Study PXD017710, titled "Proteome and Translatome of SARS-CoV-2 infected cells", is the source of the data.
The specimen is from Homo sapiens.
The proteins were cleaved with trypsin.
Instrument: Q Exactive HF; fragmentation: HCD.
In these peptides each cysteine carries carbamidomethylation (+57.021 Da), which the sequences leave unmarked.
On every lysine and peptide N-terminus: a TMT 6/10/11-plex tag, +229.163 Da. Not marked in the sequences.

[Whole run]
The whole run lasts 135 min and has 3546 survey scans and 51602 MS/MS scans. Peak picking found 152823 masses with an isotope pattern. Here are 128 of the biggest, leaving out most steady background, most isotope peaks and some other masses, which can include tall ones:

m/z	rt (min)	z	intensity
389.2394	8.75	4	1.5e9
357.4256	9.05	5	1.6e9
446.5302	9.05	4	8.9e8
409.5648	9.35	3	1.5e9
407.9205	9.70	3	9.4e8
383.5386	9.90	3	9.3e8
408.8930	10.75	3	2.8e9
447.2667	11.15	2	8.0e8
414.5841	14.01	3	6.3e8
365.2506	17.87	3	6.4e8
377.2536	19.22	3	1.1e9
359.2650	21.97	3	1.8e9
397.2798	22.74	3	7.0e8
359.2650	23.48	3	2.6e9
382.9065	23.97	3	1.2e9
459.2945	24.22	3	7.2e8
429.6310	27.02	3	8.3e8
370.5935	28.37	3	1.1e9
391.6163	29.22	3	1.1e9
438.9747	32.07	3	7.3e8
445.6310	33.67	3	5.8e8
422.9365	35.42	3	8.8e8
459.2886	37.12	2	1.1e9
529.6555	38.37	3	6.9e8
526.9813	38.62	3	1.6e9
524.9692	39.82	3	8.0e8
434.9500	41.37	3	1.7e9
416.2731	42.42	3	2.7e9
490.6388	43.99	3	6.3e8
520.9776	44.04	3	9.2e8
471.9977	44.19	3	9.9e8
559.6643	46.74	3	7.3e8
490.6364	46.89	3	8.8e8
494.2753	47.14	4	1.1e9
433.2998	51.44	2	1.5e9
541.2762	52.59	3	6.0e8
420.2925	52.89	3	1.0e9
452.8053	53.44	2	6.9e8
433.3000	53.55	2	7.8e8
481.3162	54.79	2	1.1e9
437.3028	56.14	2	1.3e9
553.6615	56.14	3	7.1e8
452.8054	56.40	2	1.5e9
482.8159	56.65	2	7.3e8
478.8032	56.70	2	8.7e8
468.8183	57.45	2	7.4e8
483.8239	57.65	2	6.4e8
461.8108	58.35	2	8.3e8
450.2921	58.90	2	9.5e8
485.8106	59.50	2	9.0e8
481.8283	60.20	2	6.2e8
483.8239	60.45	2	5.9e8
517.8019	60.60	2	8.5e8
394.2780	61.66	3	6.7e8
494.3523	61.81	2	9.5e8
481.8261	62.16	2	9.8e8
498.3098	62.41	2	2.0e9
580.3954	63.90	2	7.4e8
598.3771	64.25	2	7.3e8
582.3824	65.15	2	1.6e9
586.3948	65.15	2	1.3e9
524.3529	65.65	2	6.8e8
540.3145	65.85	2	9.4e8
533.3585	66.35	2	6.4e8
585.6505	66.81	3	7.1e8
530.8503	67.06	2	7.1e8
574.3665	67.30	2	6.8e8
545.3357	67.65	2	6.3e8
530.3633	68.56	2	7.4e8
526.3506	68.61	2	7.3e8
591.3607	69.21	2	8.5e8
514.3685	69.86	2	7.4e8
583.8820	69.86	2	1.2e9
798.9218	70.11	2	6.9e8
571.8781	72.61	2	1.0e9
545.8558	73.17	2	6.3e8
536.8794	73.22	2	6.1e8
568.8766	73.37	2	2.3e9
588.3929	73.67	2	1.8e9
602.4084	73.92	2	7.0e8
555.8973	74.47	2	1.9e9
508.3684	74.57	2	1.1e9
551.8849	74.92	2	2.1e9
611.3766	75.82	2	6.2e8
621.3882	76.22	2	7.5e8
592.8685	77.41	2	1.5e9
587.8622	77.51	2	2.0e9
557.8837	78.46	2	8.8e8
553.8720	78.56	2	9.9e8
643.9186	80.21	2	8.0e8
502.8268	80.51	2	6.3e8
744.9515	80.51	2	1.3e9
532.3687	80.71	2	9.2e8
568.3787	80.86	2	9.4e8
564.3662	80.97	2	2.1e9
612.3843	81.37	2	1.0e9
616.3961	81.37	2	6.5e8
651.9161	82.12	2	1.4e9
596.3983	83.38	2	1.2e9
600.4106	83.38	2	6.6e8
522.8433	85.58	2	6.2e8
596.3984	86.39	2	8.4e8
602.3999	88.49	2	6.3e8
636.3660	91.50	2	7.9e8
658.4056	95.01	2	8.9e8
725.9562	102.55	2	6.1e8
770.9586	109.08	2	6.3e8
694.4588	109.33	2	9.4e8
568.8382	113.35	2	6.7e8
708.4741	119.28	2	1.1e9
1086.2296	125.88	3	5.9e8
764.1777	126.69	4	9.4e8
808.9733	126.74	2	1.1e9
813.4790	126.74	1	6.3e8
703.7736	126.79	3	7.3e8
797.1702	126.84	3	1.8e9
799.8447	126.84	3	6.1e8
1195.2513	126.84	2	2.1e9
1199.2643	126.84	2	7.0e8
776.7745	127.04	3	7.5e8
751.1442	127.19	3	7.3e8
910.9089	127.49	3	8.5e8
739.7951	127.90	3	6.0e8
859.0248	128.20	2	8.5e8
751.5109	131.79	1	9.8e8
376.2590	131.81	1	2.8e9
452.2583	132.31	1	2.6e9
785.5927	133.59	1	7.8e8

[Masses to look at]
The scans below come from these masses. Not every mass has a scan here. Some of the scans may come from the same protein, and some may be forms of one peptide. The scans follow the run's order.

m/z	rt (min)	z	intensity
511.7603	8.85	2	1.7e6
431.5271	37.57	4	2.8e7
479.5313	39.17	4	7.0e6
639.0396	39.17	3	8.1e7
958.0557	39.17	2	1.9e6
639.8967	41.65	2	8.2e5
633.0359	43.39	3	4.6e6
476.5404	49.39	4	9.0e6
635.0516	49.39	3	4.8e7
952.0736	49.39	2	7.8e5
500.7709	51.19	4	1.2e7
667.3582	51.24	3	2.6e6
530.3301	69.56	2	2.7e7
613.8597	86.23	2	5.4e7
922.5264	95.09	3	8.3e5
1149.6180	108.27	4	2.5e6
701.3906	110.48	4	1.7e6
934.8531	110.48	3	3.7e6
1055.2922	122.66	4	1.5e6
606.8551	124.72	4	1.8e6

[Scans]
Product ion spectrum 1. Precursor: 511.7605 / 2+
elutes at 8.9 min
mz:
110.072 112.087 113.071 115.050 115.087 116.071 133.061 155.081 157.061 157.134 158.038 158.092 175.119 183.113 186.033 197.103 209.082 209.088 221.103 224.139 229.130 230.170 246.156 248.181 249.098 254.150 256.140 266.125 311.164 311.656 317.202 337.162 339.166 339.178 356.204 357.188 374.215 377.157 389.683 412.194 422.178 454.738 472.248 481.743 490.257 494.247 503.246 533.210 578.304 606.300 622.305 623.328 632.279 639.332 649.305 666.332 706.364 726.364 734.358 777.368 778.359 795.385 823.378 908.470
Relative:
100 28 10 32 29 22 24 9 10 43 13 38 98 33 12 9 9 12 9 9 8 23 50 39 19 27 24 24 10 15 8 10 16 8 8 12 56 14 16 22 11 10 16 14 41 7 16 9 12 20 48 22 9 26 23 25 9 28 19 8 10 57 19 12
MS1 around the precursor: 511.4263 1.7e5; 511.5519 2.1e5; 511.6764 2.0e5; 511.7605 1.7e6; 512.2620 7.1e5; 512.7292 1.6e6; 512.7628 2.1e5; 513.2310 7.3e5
Rank 1: no reliable match

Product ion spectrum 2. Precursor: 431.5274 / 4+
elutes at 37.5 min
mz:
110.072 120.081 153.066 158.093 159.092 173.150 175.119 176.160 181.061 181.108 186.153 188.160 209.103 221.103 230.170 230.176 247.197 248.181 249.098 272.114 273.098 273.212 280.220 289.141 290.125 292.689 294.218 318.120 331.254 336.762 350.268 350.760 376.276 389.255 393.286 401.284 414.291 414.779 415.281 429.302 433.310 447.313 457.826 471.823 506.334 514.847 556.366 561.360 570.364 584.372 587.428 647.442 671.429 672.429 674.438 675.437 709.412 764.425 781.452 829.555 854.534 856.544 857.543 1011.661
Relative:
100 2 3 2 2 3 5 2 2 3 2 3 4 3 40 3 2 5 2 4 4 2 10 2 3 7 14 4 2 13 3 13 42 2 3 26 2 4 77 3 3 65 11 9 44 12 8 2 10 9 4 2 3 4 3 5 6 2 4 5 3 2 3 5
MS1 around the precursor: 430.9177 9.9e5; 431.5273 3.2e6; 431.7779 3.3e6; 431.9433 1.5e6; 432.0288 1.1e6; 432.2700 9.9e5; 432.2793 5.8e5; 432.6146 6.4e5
Rank 1: not identified

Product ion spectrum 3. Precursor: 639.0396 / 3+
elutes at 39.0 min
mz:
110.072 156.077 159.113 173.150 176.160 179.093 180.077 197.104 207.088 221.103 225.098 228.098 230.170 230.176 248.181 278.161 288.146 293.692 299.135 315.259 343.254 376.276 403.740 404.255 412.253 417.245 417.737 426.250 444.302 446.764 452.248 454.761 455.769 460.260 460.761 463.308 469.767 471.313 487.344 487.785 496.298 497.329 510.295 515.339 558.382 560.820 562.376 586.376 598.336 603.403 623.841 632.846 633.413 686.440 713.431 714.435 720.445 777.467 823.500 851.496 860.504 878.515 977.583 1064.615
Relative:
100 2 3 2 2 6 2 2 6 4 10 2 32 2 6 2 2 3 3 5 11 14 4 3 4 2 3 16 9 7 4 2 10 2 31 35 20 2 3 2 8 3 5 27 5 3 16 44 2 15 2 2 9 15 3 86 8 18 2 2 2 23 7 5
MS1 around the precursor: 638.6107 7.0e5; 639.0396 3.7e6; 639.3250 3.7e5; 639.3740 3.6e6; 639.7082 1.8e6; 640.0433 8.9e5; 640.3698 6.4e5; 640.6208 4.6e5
Rank 1: ITAAQHSVTGSAVSK
Confidence: almost certain, 99%
From: Phosphatidylinositol-binding clathrin assembly protein (PICALM, Q13492)
Fragment matches:
- 110.072: immonium H
- 197.104: int. HS-CO
- 207.088: int. HS-H2O
- 225.098: int. HS
- 230.170: tag ion
- 315.259: a1
- 343.254: b1
- 376.276: y1
- 417.245: b6-H2O^2+
- 417.737: b6-NH3^2+
- 426.250: b6^2+
- 444.302: b2
- 460.761: b7-H2O^2+
- 463.308: y2
- 469.767: b7^2+
- 487.344: a3
- 497.329: b3-H2O
- 510.295: b8-H2O^2+
- 515.339: b3
- 558.382: a4
- 560.820: b9-H2O^2+
- 562.376: y3
- 586.376: b4
- 598.336: b10^2+
- 632.846: b11-H2O^2+
- 633.413: y4
- 686.440: a5
- 714.435: b5
- 720.445: y5
- 777.467: y6
- 823.500: a6
- 851.496: b6
- 860.504: y7-H2O
- 878.515: y7
- 977.583: y8
- 1064.615: y9

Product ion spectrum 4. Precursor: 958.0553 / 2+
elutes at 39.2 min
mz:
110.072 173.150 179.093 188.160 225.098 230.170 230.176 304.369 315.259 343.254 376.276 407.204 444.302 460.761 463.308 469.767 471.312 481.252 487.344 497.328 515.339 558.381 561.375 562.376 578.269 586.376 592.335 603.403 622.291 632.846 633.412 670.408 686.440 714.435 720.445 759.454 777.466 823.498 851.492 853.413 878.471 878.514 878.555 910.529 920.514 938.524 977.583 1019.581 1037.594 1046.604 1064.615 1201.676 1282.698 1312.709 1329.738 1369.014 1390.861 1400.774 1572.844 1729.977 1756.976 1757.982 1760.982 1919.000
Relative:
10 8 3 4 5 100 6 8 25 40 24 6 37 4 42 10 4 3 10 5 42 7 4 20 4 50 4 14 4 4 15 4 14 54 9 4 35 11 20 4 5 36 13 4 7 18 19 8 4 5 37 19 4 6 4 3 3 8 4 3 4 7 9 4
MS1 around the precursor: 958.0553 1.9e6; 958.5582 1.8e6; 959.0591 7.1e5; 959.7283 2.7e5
The same neutral mass as scan 3, at another charge and at about the same time. The peaks in common include scan 3's y2, y3, y4, y5, y6, y7, y8 and y9.
Rank 1: ITAAQHSVTGSAVSK
Confidence: almost certain, 99%
From: Phosphatidylinositol-binding clathrin assembly protein (PICALM, Q13492)
Fragment matches:
- 110.072: immonium H
- 225.098: int. HS
- 230.170: tag ion
- 315.259: a1
- 343.254: b1
- 376.276: y1
- 444.302: b2
- 460.761: b7-H2O^2+
- 463.308: y2
- 469.767: b7^2+
- 487.344: a3
- 497.328: b3-H2O
- 515.339: b3
- 558.381: a4
- 562.376: y3
- 586.376: b4
- 592.335: y10-H2O^2+
- 632.846: b11-H2O^2+
- 633.412: y4
- 686.440: a5
- 714.435: b5
- 720.445: y5
- 759.454: y6-H2O
- 777.466: y6
- 823.498: a6
- 851.492: b6
- 878.514: y7
- 910.529: a7
- 920.514: b7-H2O
- 938.524: b7
- 977.583: y8
- 1019.581: b8-H2O
- 1037.594: b8
- 1046.604: y9-H2O
- 1064.615: y9
- 1201.676: y10
- 1282.698: b11
- 1312.709: y11-NH3
- 1329.738: y11
- 1400.774: y12
- 1572.844: y14

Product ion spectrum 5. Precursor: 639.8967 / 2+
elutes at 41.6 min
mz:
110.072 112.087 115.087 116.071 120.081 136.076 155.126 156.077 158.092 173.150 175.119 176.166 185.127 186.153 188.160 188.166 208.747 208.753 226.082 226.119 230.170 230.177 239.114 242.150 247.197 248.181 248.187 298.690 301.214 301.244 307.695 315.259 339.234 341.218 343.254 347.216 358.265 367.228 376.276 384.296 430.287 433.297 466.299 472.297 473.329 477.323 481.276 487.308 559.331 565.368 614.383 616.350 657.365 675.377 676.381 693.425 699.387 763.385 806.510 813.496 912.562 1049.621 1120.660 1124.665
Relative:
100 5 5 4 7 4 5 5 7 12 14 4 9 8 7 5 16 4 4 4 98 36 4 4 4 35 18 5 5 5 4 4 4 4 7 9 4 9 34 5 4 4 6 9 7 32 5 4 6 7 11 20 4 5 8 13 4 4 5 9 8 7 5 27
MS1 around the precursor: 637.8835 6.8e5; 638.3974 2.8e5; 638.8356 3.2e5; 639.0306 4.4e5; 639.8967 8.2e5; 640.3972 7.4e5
Rank 1: HVVQLLQGR
Confidence: almost certain, 98%
From: Glypican-5 (GPC5, P78333)
Fragment matches:
- 110.072: immonium H
- 112.087: immonium R-NH3
- 158.092: y1-NH3
- 175.119: y1
- 230.170: tag ion
- 339.234: a1
- 341.218: int. VQL
- 347.216: b4^2+
- 367.228: b1
- 466.299: b2
- 565.368: b3
- 693.425: b4
- 806.510: b5
- 813.496: y7
- 912.562: y8

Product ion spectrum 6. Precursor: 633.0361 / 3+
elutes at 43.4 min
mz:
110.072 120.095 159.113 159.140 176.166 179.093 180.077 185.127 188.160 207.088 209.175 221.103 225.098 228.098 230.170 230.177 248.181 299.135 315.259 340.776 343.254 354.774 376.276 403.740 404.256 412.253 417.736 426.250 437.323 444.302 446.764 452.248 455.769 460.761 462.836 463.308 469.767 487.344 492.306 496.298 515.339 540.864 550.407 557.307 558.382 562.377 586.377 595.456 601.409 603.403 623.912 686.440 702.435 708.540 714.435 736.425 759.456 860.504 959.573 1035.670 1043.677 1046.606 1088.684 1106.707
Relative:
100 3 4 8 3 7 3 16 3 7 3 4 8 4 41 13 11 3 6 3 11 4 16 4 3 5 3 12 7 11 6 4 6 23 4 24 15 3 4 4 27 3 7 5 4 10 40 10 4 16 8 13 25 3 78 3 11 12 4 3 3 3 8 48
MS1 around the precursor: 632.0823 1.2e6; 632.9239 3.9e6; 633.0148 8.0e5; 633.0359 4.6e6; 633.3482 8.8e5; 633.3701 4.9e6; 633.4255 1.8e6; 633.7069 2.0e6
Relative to scan 4, the neutral mass is about 18.01 Da lighter. The peaks in common include scan 4's b2, b3, b4, b5, b7^2+, y1, y2 and y3. Moved by the same mass: that scan's y5 to 702.435, y6 to 759.456, y7 to 860.504, y8 to 959.573, y9 to 1046.606.
Rank 1: ITAAQHSVTGS(-18.01)AVSK
Confidence: highly likely, 85%
Could also be: something unlisted - less likely, 15%
From: Phosphatidylinositol-binding clathrin assembly protein (PICALM, Q13492)
Fragment matches:
- 110.072: immonium H
- 207.088: int. HS-H2O
- 225.098: int. HS
- 228.098: int. TGS(-18.01)
- 230.170: tag ion
- 299.135: int. TGS(-18.01)A
- 315.259: a1
- 343.254: b1
- 376.276: y1
- 417.736: b6-NH3^2+
- 426.250: b6^2+
- 444.302: b2
- 460.761: b7-H2O^2+
- 463.308: y2
- 469.767: b7^2+
- 487.344: a3
- 515.339: b3
- 558.382: a4
- 562.377: y3
- 586.377: b4
- 686.440: a5
- 702.435: y5
- 714.435: b5
- 759.456: y6
- 860.504: y7
- 959.573: y8
- 1046.606: y9

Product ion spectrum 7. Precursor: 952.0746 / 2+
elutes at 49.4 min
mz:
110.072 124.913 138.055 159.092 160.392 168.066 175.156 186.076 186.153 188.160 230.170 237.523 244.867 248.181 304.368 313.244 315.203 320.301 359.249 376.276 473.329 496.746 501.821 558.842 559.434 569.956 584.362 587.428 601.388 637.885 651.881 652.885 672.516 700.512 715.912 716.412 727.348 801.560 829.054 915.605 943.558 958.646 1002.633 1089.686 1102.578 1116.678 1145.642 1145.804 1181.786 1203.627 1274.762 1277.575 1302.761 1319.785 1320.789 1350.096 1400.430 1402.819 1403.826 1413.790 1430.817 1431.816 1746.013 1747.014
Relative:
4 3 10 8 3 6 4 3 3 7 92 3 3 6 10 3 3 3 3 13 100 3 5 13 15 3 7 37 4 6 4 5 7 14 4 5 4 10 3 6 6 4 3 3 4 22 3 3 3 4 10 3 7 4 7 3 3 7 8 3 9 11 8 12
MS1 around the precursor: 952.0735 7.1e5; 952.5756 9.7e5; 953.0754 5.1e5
Rank 1: KLTGGSNWQPK
Confidence: almost certain, 99%
From: Phosphatidylinositol-binding clathrin assembly protein (PICALM, Q13492)
Fragment matches:
- 159.092: immonium W
- 230.170: tag ion
- 359.249: y1-NH3
- 376.276: y1
- 473.329: y2
- 501.821: b6^2+
- 558.842: b7^2+
- 559.434: a1
- 584.362: y3-NH3
- 587.428: b1
- 601.388: y3
- 651.881: b8^2+
- 672.516: a2
- 700.512: b2
- 715.912: b9^2+
- 716.412: b9^2+ isotope
- 801.560: b3
- 915.605: b5
- 943.558: precursor-NH3^2+
- 1002.633: b6
- 1102.578: y8
- 1116.678: b7
- 1203.627: y9
- 1274.762: a8
- 1302.761: b8
- 1402.819: a9
- 1403.826: a9 isotope
- 1413.790: b9-NH3
- 1430.817: b9
- 1431.816: b9 isotope

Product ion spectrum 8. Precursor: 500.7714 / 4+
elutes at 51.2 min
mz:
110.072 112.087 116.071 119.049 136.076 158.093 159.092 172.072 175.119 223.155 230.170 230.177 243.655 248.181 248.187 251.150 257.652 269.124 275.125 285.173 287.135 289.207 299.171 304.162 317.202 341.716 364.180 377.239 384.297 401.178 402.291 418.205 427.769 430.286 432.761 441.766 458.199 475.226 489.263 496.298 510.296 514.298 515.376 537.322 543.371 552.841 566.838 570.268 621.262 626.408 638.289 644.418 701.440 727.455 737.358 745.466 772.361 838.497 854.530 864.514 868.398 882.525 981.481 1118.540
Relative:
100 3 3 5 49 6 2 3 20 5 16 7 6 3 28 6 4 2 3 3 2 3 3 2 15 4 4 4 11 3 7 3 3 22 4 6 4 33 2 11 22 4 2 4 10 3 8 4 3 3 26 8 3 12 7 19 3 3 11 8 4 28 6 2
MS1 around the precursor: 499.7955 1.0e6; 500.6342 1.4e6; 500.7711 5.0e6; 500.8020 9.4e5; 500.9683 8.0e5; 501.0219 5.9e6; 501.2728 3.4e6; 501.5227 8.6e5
Rank 1: SLITTHHLMVYGNER
Confidence: almost certain, 99%
From: Phosphatidylinositol-binding clathrin assembly protein (PICALM, Q13492)
Fragment matches:
- 110.072: immonium H
- 112.087: immonium R-NH3
- 136.076: immonium Y
- 158.093: y1-NH3
- 172.072: int. GN
- 175.119: y1
- 223.155: int. HL-CO
- 230.170: tag ion
- 251.150: int. HL
- 275.125: int. HH
- 287.135: y2-NH3
- 289.207: a1
- 304.162: y2
- 317.202: b1
- 401.178: y3-NH3
- 402.291: a2
- 418.205: y3
- 430.286: b2
- 432.761: b6-H2O^2+
- 441.766: b6^2+
- 458.199: y4-NH3
- 475.226: y4
- 510.296: b7^2+
- 515.376: a3
- 543.371: b3
- 566.838: b8^2+
- 621.262: y5-NH3
- 626.408: b4-H2O
- 638.289: y5
- 644.418: b4
- 727.455: b5-H2O
- 737.358: y6
- 745.466: b5
- 854.530: a6
- 864.514: b6-H2O
- 868.398: y7
- 882.525: b6
- 981.481: y8
- 1118.540: y9

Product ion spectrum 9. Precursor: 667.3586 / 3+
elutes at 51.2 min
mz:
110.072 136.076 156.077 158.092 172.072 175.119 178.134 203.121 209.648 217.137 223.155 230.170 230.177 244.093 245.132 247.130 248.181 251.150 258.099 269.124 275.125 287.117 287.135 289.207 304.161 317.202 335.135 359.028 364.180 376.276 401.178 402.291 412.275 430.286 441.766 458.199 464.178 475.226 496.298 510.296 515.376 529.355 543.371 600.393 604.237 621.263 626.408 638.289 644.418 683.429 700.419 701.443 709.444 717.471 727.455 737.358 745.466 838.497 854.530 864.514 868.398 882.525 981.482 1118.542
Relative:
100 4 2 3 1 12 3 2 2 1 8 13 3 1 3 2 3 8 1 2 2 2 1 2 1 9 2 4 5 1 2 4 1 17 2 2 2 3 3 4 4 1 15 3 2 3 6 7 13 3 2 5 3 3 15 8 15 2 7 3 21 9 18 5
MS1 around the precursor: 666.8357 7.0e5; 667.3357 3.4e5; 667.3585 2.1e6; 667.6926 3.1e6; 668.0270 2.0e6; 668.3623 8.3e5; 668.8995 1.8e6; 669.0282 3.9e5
The same neutral mass as scan 8, in a different charge state and at about the same time. The peaks in common include scan 8's y1, y2, y4, y5, y6, y7, y8 and y9.
Rank 1: SLITTHHLMVYGNER
Confidence: almost certain, 99%
From: Phosphatidylinositol-binding clathrin assembly protein (PICALM, Q13492)
Fragment matches:
- 110.072: immonium H
- 136.076: immonium Y
- 158.092: y1-NH3
- 172.072: int. GN
- 175.119: y1
- 217.137: int. LM-CO
- 223.155: int. HL-CO
- 230.170: tag ion
- 244.093: int. NE
- 245.132: int. LM
- 247.130: int. HH-CO
- 251.150: int. HL
- 275.125: int. HH
- 287.135: y2-NH3
- 289.207: a1
- 304.161: y2
- 317.202: b1
- 335.135: int. YGN
- 401.178: y3-NH3
- 402.291: a2
- 412.275: b2-H2O
- 430.286: b2
- 441.766: b6^2+
- 458.199: y4-NH3
- 464.178: int. YGNE
- 475.226: y4
- 510.296: b7^2+
- 515.376: a3
- 543.371: b3
- 621.263: y5-NH3
- 626.408: b4-H2O
- 638.289: y5
- 644.418: b4
- 717.471: a5
- 727.455: b5-H2O
- 737.358: y6
- 745.466: b5
- 854.530: a6
- 864.514: b6-H2O
- 868.398: y7
- 882.525: b6
- 981.482: y8
- 1118.542: y9

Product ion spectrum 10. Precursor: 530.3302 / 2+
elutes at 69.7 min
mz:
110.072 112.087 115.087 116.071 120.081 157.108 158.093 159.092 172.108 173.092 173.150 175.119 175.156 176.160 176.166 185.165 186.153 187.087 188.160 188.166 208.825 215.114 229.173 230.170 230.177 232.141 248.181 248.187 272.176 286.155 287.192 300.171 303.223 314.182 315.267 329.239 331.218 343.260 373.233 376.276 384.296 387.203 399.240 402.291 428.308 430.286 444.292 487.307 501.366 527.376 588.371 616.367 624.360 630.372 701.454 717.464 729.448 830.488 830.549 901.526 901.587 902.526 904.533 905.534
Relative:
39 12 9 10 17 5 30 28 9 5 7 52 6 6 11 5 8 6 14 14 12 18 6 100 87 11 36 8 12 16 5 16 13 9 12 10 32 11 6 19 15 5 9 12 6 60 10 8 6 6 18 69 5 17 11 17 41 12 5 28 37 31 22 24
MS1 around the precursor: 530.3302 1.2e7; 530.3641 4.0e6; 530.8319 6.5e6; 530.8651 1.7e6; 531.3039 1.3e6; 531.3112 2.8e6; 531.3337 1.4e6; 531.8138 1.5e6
Rank 1: TVWLVGR
Confidence: almost certain, 99%
From: NADPH:adrenodoxin oxidoreductase, mitochondrial (FDXR, P22570)
Fragment matches:
- 112.087: immonium R-NH3
- 157.108: y1-H2O
- 158.093: y1-NH3
- 159.092: immonium W
- 175.119: y1
- 215.114: y2-NH3
- 230.170: tag ion
- 232.141: y2
- 303.223: a1
- 314.182: y3-NH3
- 331.218: b1
- 399.240: int. VWL
- 402.291: a2
- 430.286: b2
- 444.292: y4
- 588.371: a3
- 616.367: b3
- 630.372: y5
- 701.454: a4
- 729.448: b4

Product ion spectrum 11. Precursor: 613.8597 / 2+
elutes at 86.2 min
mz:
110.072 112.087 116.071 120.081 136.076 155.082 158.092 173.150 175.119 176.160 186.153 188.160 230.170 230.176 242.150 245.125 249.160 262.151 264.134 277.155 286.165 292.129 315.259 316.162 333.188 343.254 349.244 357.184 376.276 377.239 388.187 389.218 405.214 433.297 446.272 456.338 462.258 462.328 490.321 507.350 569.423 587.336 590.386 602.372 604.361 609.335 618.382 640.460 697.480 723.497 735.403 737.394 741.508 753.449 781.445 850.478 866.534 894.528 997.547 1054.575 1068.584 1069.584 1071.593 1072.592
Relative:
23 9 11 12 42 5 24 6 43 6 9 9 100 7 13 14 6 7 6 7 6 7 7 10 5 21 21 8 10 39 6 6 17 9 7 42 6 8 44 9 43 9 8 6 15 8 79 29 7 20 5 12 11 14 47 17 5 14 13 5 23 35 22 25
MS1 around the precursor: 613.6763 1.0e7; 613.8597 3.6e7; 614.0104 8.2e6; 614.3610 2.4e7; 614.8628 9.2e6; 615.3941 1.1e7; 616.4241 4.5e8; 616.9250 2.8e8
Rank 1: FIQYLASR
Confidence: almost certain, 99%
From: Phosphatidylinositol-binding clathrin assembly protein (PICALM, Q13492) (or a close relative)
Fragment matches:
- 112.087: immonium R-NH3
- 120.081: immonium F
- 136.076: immonium Y
- 158.092: y1-NH3
- 175.119: y1
- 230.170: tag ion
- 242.150: int. IQ
- 245.125: y2-NH3
- 249.160: int. YL-CO
- 262.151: y2
- 264.134: int. QY-CO
- 277.155: int. YL
- 292.129: int. QY
- 316.162: y3-NH3
- 333.188: y3
- 349.244: a1
- 377.239: b1
- 405.214: int. IQY
- 446.272: y4
- 462.328: a2
- 490.321: b2
- 590.386: a3
- 609.335: y5
- 618.382: b3
- 737.394: y6
- 753.449: a4
- 781.445: b4
- 850.478: y7
- 866.534: a5
- 894.528: b5

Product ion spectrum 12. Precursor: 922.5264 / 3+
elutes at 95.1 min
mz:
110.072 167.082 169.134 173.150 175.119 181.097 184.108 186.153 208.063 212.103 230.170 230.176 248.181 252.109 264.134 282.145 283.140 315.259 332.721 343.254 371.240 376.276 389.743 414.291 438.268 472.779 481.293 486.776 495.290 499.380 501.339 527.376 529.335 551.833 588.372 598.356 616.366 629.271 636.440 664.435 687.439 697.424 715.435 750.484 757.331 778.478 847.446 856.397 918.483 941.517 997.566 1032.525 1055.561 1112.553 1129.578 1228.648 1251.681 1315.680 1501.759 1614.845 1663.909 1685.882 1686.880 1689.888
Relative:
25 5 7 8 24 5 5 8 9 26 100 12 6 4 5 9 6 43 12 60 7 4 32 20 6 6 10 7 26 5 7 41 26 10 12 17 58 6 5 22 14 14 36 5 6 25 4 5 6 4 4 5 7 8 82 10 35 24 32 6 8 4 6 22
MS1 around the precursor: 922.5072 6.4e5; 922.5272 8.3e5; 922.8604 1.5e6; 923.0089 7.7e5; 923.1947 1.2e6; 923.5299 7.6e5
Rank 1: LAIHNPNLPTTLPVNSQNIQPVR
Confidence: almost certain, 99%
From: Krueppel-like factor 5 (KLF5, Q13887)
Fragment matches:
- 110.072: immonium H
- 175.119: y1
- 230.170: tag ion
- 315.259: a1
- 332.721: b4^2+
- 343.254: b1
- 371.240: y3
- 389.743: b5^2+
- 414.291: b2
- 438.268: b6^2+
- 486.776: b7-NH3^2+
- 495.290: b7^2+
- 499.380: a3
- 527.376: b3
- 551.833: b8^2+
- 636.440: a4
- 664.435: b4
- 750.484: a5
- 778.478: b5
- 941.517: y8
- 1055.561: y9
- 1251.681: y11
- 1663.909: y15

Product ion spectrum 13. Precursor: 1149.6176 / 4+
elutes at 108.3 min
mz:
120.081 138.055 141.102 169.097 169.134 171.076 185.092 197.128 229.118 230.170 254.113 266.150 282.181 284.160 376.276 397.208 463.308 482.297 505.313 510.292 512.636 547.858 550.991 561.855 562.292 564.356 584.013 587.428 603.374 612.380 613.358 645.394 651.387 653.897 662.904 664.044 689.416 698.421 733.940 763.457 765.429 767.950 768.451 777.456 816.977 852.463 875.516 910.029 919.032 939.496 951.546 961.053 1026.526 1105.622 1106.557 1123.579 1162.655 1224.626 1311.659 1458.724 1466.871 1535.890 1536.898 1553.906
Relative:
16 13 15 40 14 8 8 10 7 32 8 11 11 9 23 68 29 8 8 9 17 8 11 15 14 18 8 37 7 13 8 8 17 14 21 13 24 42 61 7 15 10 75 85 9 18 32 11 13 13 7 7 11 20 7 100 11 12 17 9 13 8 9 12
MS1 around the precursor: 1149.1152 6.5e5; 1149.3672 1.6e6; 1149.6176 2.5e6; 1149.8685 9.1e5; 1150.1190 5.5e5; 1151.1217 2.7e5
Rank 1: KPHTSLTTAASPVSTSAGGIMTAPAIDIFSTPSSSNSTSK picked at isotope +2
Confidence: almost certain, 99%
From: Phosphatidylinositol-binding clathrin assembly protein (PICALM, Q13492)
Fragment matches:
- 120.081: immonium F
- 141.102: int. AP-CO
- 169.097: int. AP
- 169.134: int. PV-CO
- 185.092: int. SP
- 197.128: int. PV
- 229.118: int. ID
- 230.170: tag ion
- 266.150: int. SPV-H2O
- 282.181: int. PAI
- 284.160: int. SPV
- 376.276: y1
- 397.208: int. PAID
- 463.308: y2
- 505.313: b5^2+
- 510.292: int. PAIDI
- 550.991: b12^3+
- 561.855: b6^2+
- 562.292: y9^2+
- 564.356: y3
- 584.013: b13^3+
- 587.428: b1
- 603.374: b7-H2O^2+
- 612.380: b7^2+
- 651.387: y4
- 653.897: b8-H2O^2+
- 662.904: b8^2+
- 689.416: b9-H2O^2+
- 698.421: b9^2+
- 733.940: b10^2+
- 765.429: y5
- 768.451: b11-H2O^2+
- 777.456: b11^2+
- 816.977: b12-H2O^2+
- 852.463: y6
- 875.516: b13^2+
- 910.029: b14-H2O^2+
- 919.032: b14^2+
- 939.496: y7
- 1026.526: y8
- 1105.622: b19^2+
- 1106.557: y9-NH3
- 1123.579: y9
- 1224.626: y10
- 1311.659: y11
- 1458.724: y12
- 1466.871: b10
- 1535.890: b11-H2O
- 1536.898: b11-H2O isotope
- 1553.906: b11

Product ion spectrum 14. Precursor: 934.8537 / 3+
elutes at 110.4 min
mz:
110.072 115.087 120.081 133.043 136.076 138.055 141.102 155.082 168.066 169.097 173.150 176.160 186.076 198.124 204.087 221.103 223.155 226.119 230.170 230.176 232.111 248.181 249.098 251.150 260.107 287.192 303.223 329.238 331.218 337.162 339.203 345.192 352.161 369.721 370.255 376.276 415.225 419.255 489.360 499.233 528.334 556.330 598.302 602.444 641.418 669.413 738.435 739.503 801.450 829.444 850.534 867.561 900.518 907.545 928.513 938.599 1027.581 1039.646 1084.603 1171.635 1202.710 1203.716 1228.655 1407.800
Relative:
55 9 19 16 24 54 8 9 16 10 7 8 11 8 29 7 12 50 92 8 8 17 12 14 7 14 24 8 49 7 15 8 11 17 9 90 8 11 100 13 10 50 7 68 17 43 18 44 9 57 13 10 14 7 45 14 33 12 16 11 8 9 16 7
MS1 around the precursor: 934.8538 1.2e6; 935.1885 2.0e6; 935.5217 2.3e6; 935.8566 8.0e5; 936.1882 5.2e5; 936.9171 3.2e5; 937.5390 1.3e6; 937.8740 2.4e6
Rank 1: TPQICVVGSGPAGFYTAQHLLK
Confidence: almost certain, 99%
From: NADPH:adrenodoxin oxidoreductase, mitochondrial (FDXR, P22570)
Fragment matches:
- 110.072: immonium H
- 120.081: immonium F
- 133.043: immonium C(cam)
- 136.076: immonium Y
- 141.102: int. PA-CO
- 155.082: int. GP
- 169.097: int. PA
- 198.124: int. PQ-CO
- 223.155: int. HL-CO
- 226.119: int. PQ
- 230.170: tag ion
- 232.111: int. CV-CO
- 251.150: int. HL
- 260.107: int. CV
- 303.223: a1
- 331.218: b1
- 337.162: int. AQH
- 339.203: int. PQI
- 370.255: y4^2+
- 376.276: y1
- 489.360: y2
- 499.233: int. PQIC
- 528.334: a3
- 556.330: b3
- 598.302: int. PQICV
- 602.444: y3
- 641.418: a4
- 669.413: b4
- 739.503: y4
- 801.450: a5
- 829.444: b5
- 850.534: y5-NH3
- 867.561: y5
- 900.518: a6
- 928.513: b6
- 938.599: y6
- 1027.581: b7
- 1039.646: y7
- 1084.603: b8
- 1171.635: b9
- 1202.710: y8
- 1203.716: y8 isotope
- 1228.655: b10

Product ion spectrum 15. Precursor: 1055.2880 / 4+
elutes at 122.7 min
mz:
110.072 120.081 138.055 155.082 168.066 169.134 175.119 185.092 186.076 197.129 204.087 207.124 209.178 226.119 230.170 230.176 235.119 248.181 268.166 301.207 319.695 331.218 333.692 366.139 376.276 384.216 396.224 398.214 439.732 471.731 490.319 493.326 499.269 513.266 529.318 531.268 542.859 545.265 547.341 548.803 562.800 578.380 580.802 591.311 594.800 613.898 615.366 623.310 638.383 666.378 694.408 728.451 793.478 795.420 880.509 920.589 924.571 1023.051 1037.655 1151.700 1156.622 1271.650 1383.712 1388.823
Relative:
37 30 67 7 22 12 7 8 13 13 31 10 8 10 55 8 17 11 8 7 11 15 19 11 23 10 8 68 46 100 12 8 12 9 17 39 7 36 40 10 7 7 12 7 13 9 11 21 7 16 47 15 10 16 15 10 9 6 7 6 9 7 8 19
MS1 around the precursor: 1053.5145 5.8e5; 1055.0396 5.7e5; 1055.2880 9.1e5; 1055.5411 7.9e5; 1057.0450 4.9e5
Rank 1: TPTHEM(+15.99)FVGFTPSPVAQPHPSAGLNVDFESVFGNK picked at isotope +2
Confidence: highly likely, 85%
Could also be: something unlisted - less likely, 15%
From: Phosphatidylinositol-binding clathrin assembly protein (PICALM, Q13492)
Fragment matches:
- 110.072: immonium H
- 120.081: immonium F
- 169.134: int. PV-CO
- 185.092: int. PS
- 197.129: int. PV
- 207.124: int. PH-CO
- 226.119: int. QP
- 230.170: tag ion
- 235.119: int. PH
- 268.166: int. PVA
- 331.218: b1
- 333.692: b4^2+
- 376.276: y1
- 396.224: int. PVAQ
- 398.214: b5^2+
- 471.731: b6^2+
- 490.319: y2
- 529.318: b3
- 545.265: b7^2+
- 547.341: y3
- 594.800: b8^2+
- 623.310: b9^2+
- 638.383: a4
- 666.378: b4
- 694.408: y4
- 793.478: y5
- 795.420: b5
- 880.509: y6
- 1156.622: y8
- 1271.650: y9

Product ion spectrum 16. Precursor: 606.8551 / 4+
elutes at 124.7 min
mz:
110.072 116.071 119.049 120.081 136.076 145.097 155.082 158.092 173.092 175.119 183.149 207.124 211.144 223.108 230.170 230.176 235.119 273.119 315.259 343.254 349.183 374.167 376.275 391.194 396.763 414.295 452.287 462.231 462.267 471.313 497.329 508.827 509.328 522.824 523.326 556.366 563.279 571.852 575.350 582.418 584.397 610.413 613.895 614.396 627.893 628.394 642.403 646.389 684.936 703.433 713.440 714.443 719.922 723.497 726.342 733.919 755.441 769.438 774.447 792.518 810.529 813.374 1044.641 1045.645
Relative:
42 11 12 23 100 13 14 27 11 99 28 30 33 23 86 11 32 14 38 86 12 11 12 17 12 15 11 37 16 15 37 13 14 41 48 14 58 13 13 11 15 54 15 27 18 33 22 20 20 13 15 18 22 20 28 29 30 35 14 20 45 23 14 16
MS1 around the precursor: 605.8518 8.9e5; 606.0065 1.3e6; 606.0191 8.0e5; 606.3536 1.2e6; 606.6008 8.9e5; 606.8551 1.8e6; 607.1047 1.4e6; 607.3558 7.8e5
Rank 1: AGLLPSGPRPGYAAIQALLSSR
Confidence: highly likely, 90%
From: NADPH:adrenodoxin oxidoreductase, mitochondrial (FDXR, P22570)
Fragment matches:
- 136.076: immonium Y
- 158.092: y1-NH3
- 175.119: y1
- 230.170: tag ion
- 349.183: y3
- 462.267: y4
- 471.313: b3
- 575.350: y5
- 584.397: b4
- 646.389: y6
- 733.919: b13^2+
- 769.438: b14^2+
- 774.447: y7

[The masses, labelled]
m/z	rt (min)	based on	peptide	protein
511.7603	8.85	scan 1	unassigned	-
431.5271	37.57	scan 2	unassigned	-
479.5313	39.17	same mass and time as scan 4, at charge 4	ITAAQHSVTGSAVSK	PICALM
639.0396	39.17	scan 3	ITAAQHSVTGSAVSK	PICALM
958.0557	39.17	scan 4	ITAAQHSVTGSAVSK	PICALM
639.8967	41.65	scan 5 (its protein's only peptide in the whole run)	HVVQLLQGR	GPC5 (rests on one peptide)
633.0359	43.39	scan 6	ITAAQHSVTGS(-18.01)AVSK	PICALM
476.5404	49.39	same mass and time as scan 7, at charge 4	KLTGGSNWQPK	PICALM
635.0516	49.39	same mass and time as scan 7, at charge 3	KLTGGSNWQPK	PICALM
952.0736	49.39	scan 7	KLTGGSNWQPK	PICALM
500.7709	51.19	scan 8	SLITTHHLMVYGNER	PICALM
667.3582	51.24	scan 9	SLITTHHLMVYGNER	PICALM
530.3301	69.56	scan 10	TVWLVGR	FDXR
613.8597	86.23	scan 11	FIQYLASR	PICALM (or a close relative)
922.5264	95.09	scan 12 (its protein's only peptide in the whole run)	LAIHNPNLPTTLPVNSQNIQPVR	KLF5 (rests on one peptide)
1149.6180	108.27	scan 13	KPHTSLTTAASPVSTSAGGIMTAPAIDIFSTPSSSNSTSK picked at isotope +2	PICALM
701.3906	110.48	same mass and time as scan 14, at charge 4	TPQICVVGSGPAGFYTAQHLLK	FDXR
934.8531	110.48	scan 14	TPQICVVGSGPAGFYTAQHLLK	FDXR
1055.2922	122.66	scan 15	TPTHEM(+15.99)FVGFTPSPVAQPHPSAGLNVDFESVFGNK picked at isotope +2	PICALM
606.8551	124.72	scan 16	AGLLPSGPRPGYAAIQALLSSR	FDXR

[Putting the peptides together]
- Scans 3, 4, 6, 7, 8, 9, 11, 13 and 15: 6 peptides of Phosphatidylinositol-binding clathrin assembly protein (PICALM, Q13492). These scans cover residues 10-24, 78-100, 349-388, 462-496 and 571-581 of its 652 residues. 1 of the peptides could also come from a close relative.
- Scans 10, 14 and 16: 3 peptides of NADPH:adrenodoxin oxidoreductase, mitochondrial (FDXR, P22570). These scans cover residues 38-59, 222-228 and 427-448 of its 491 residues.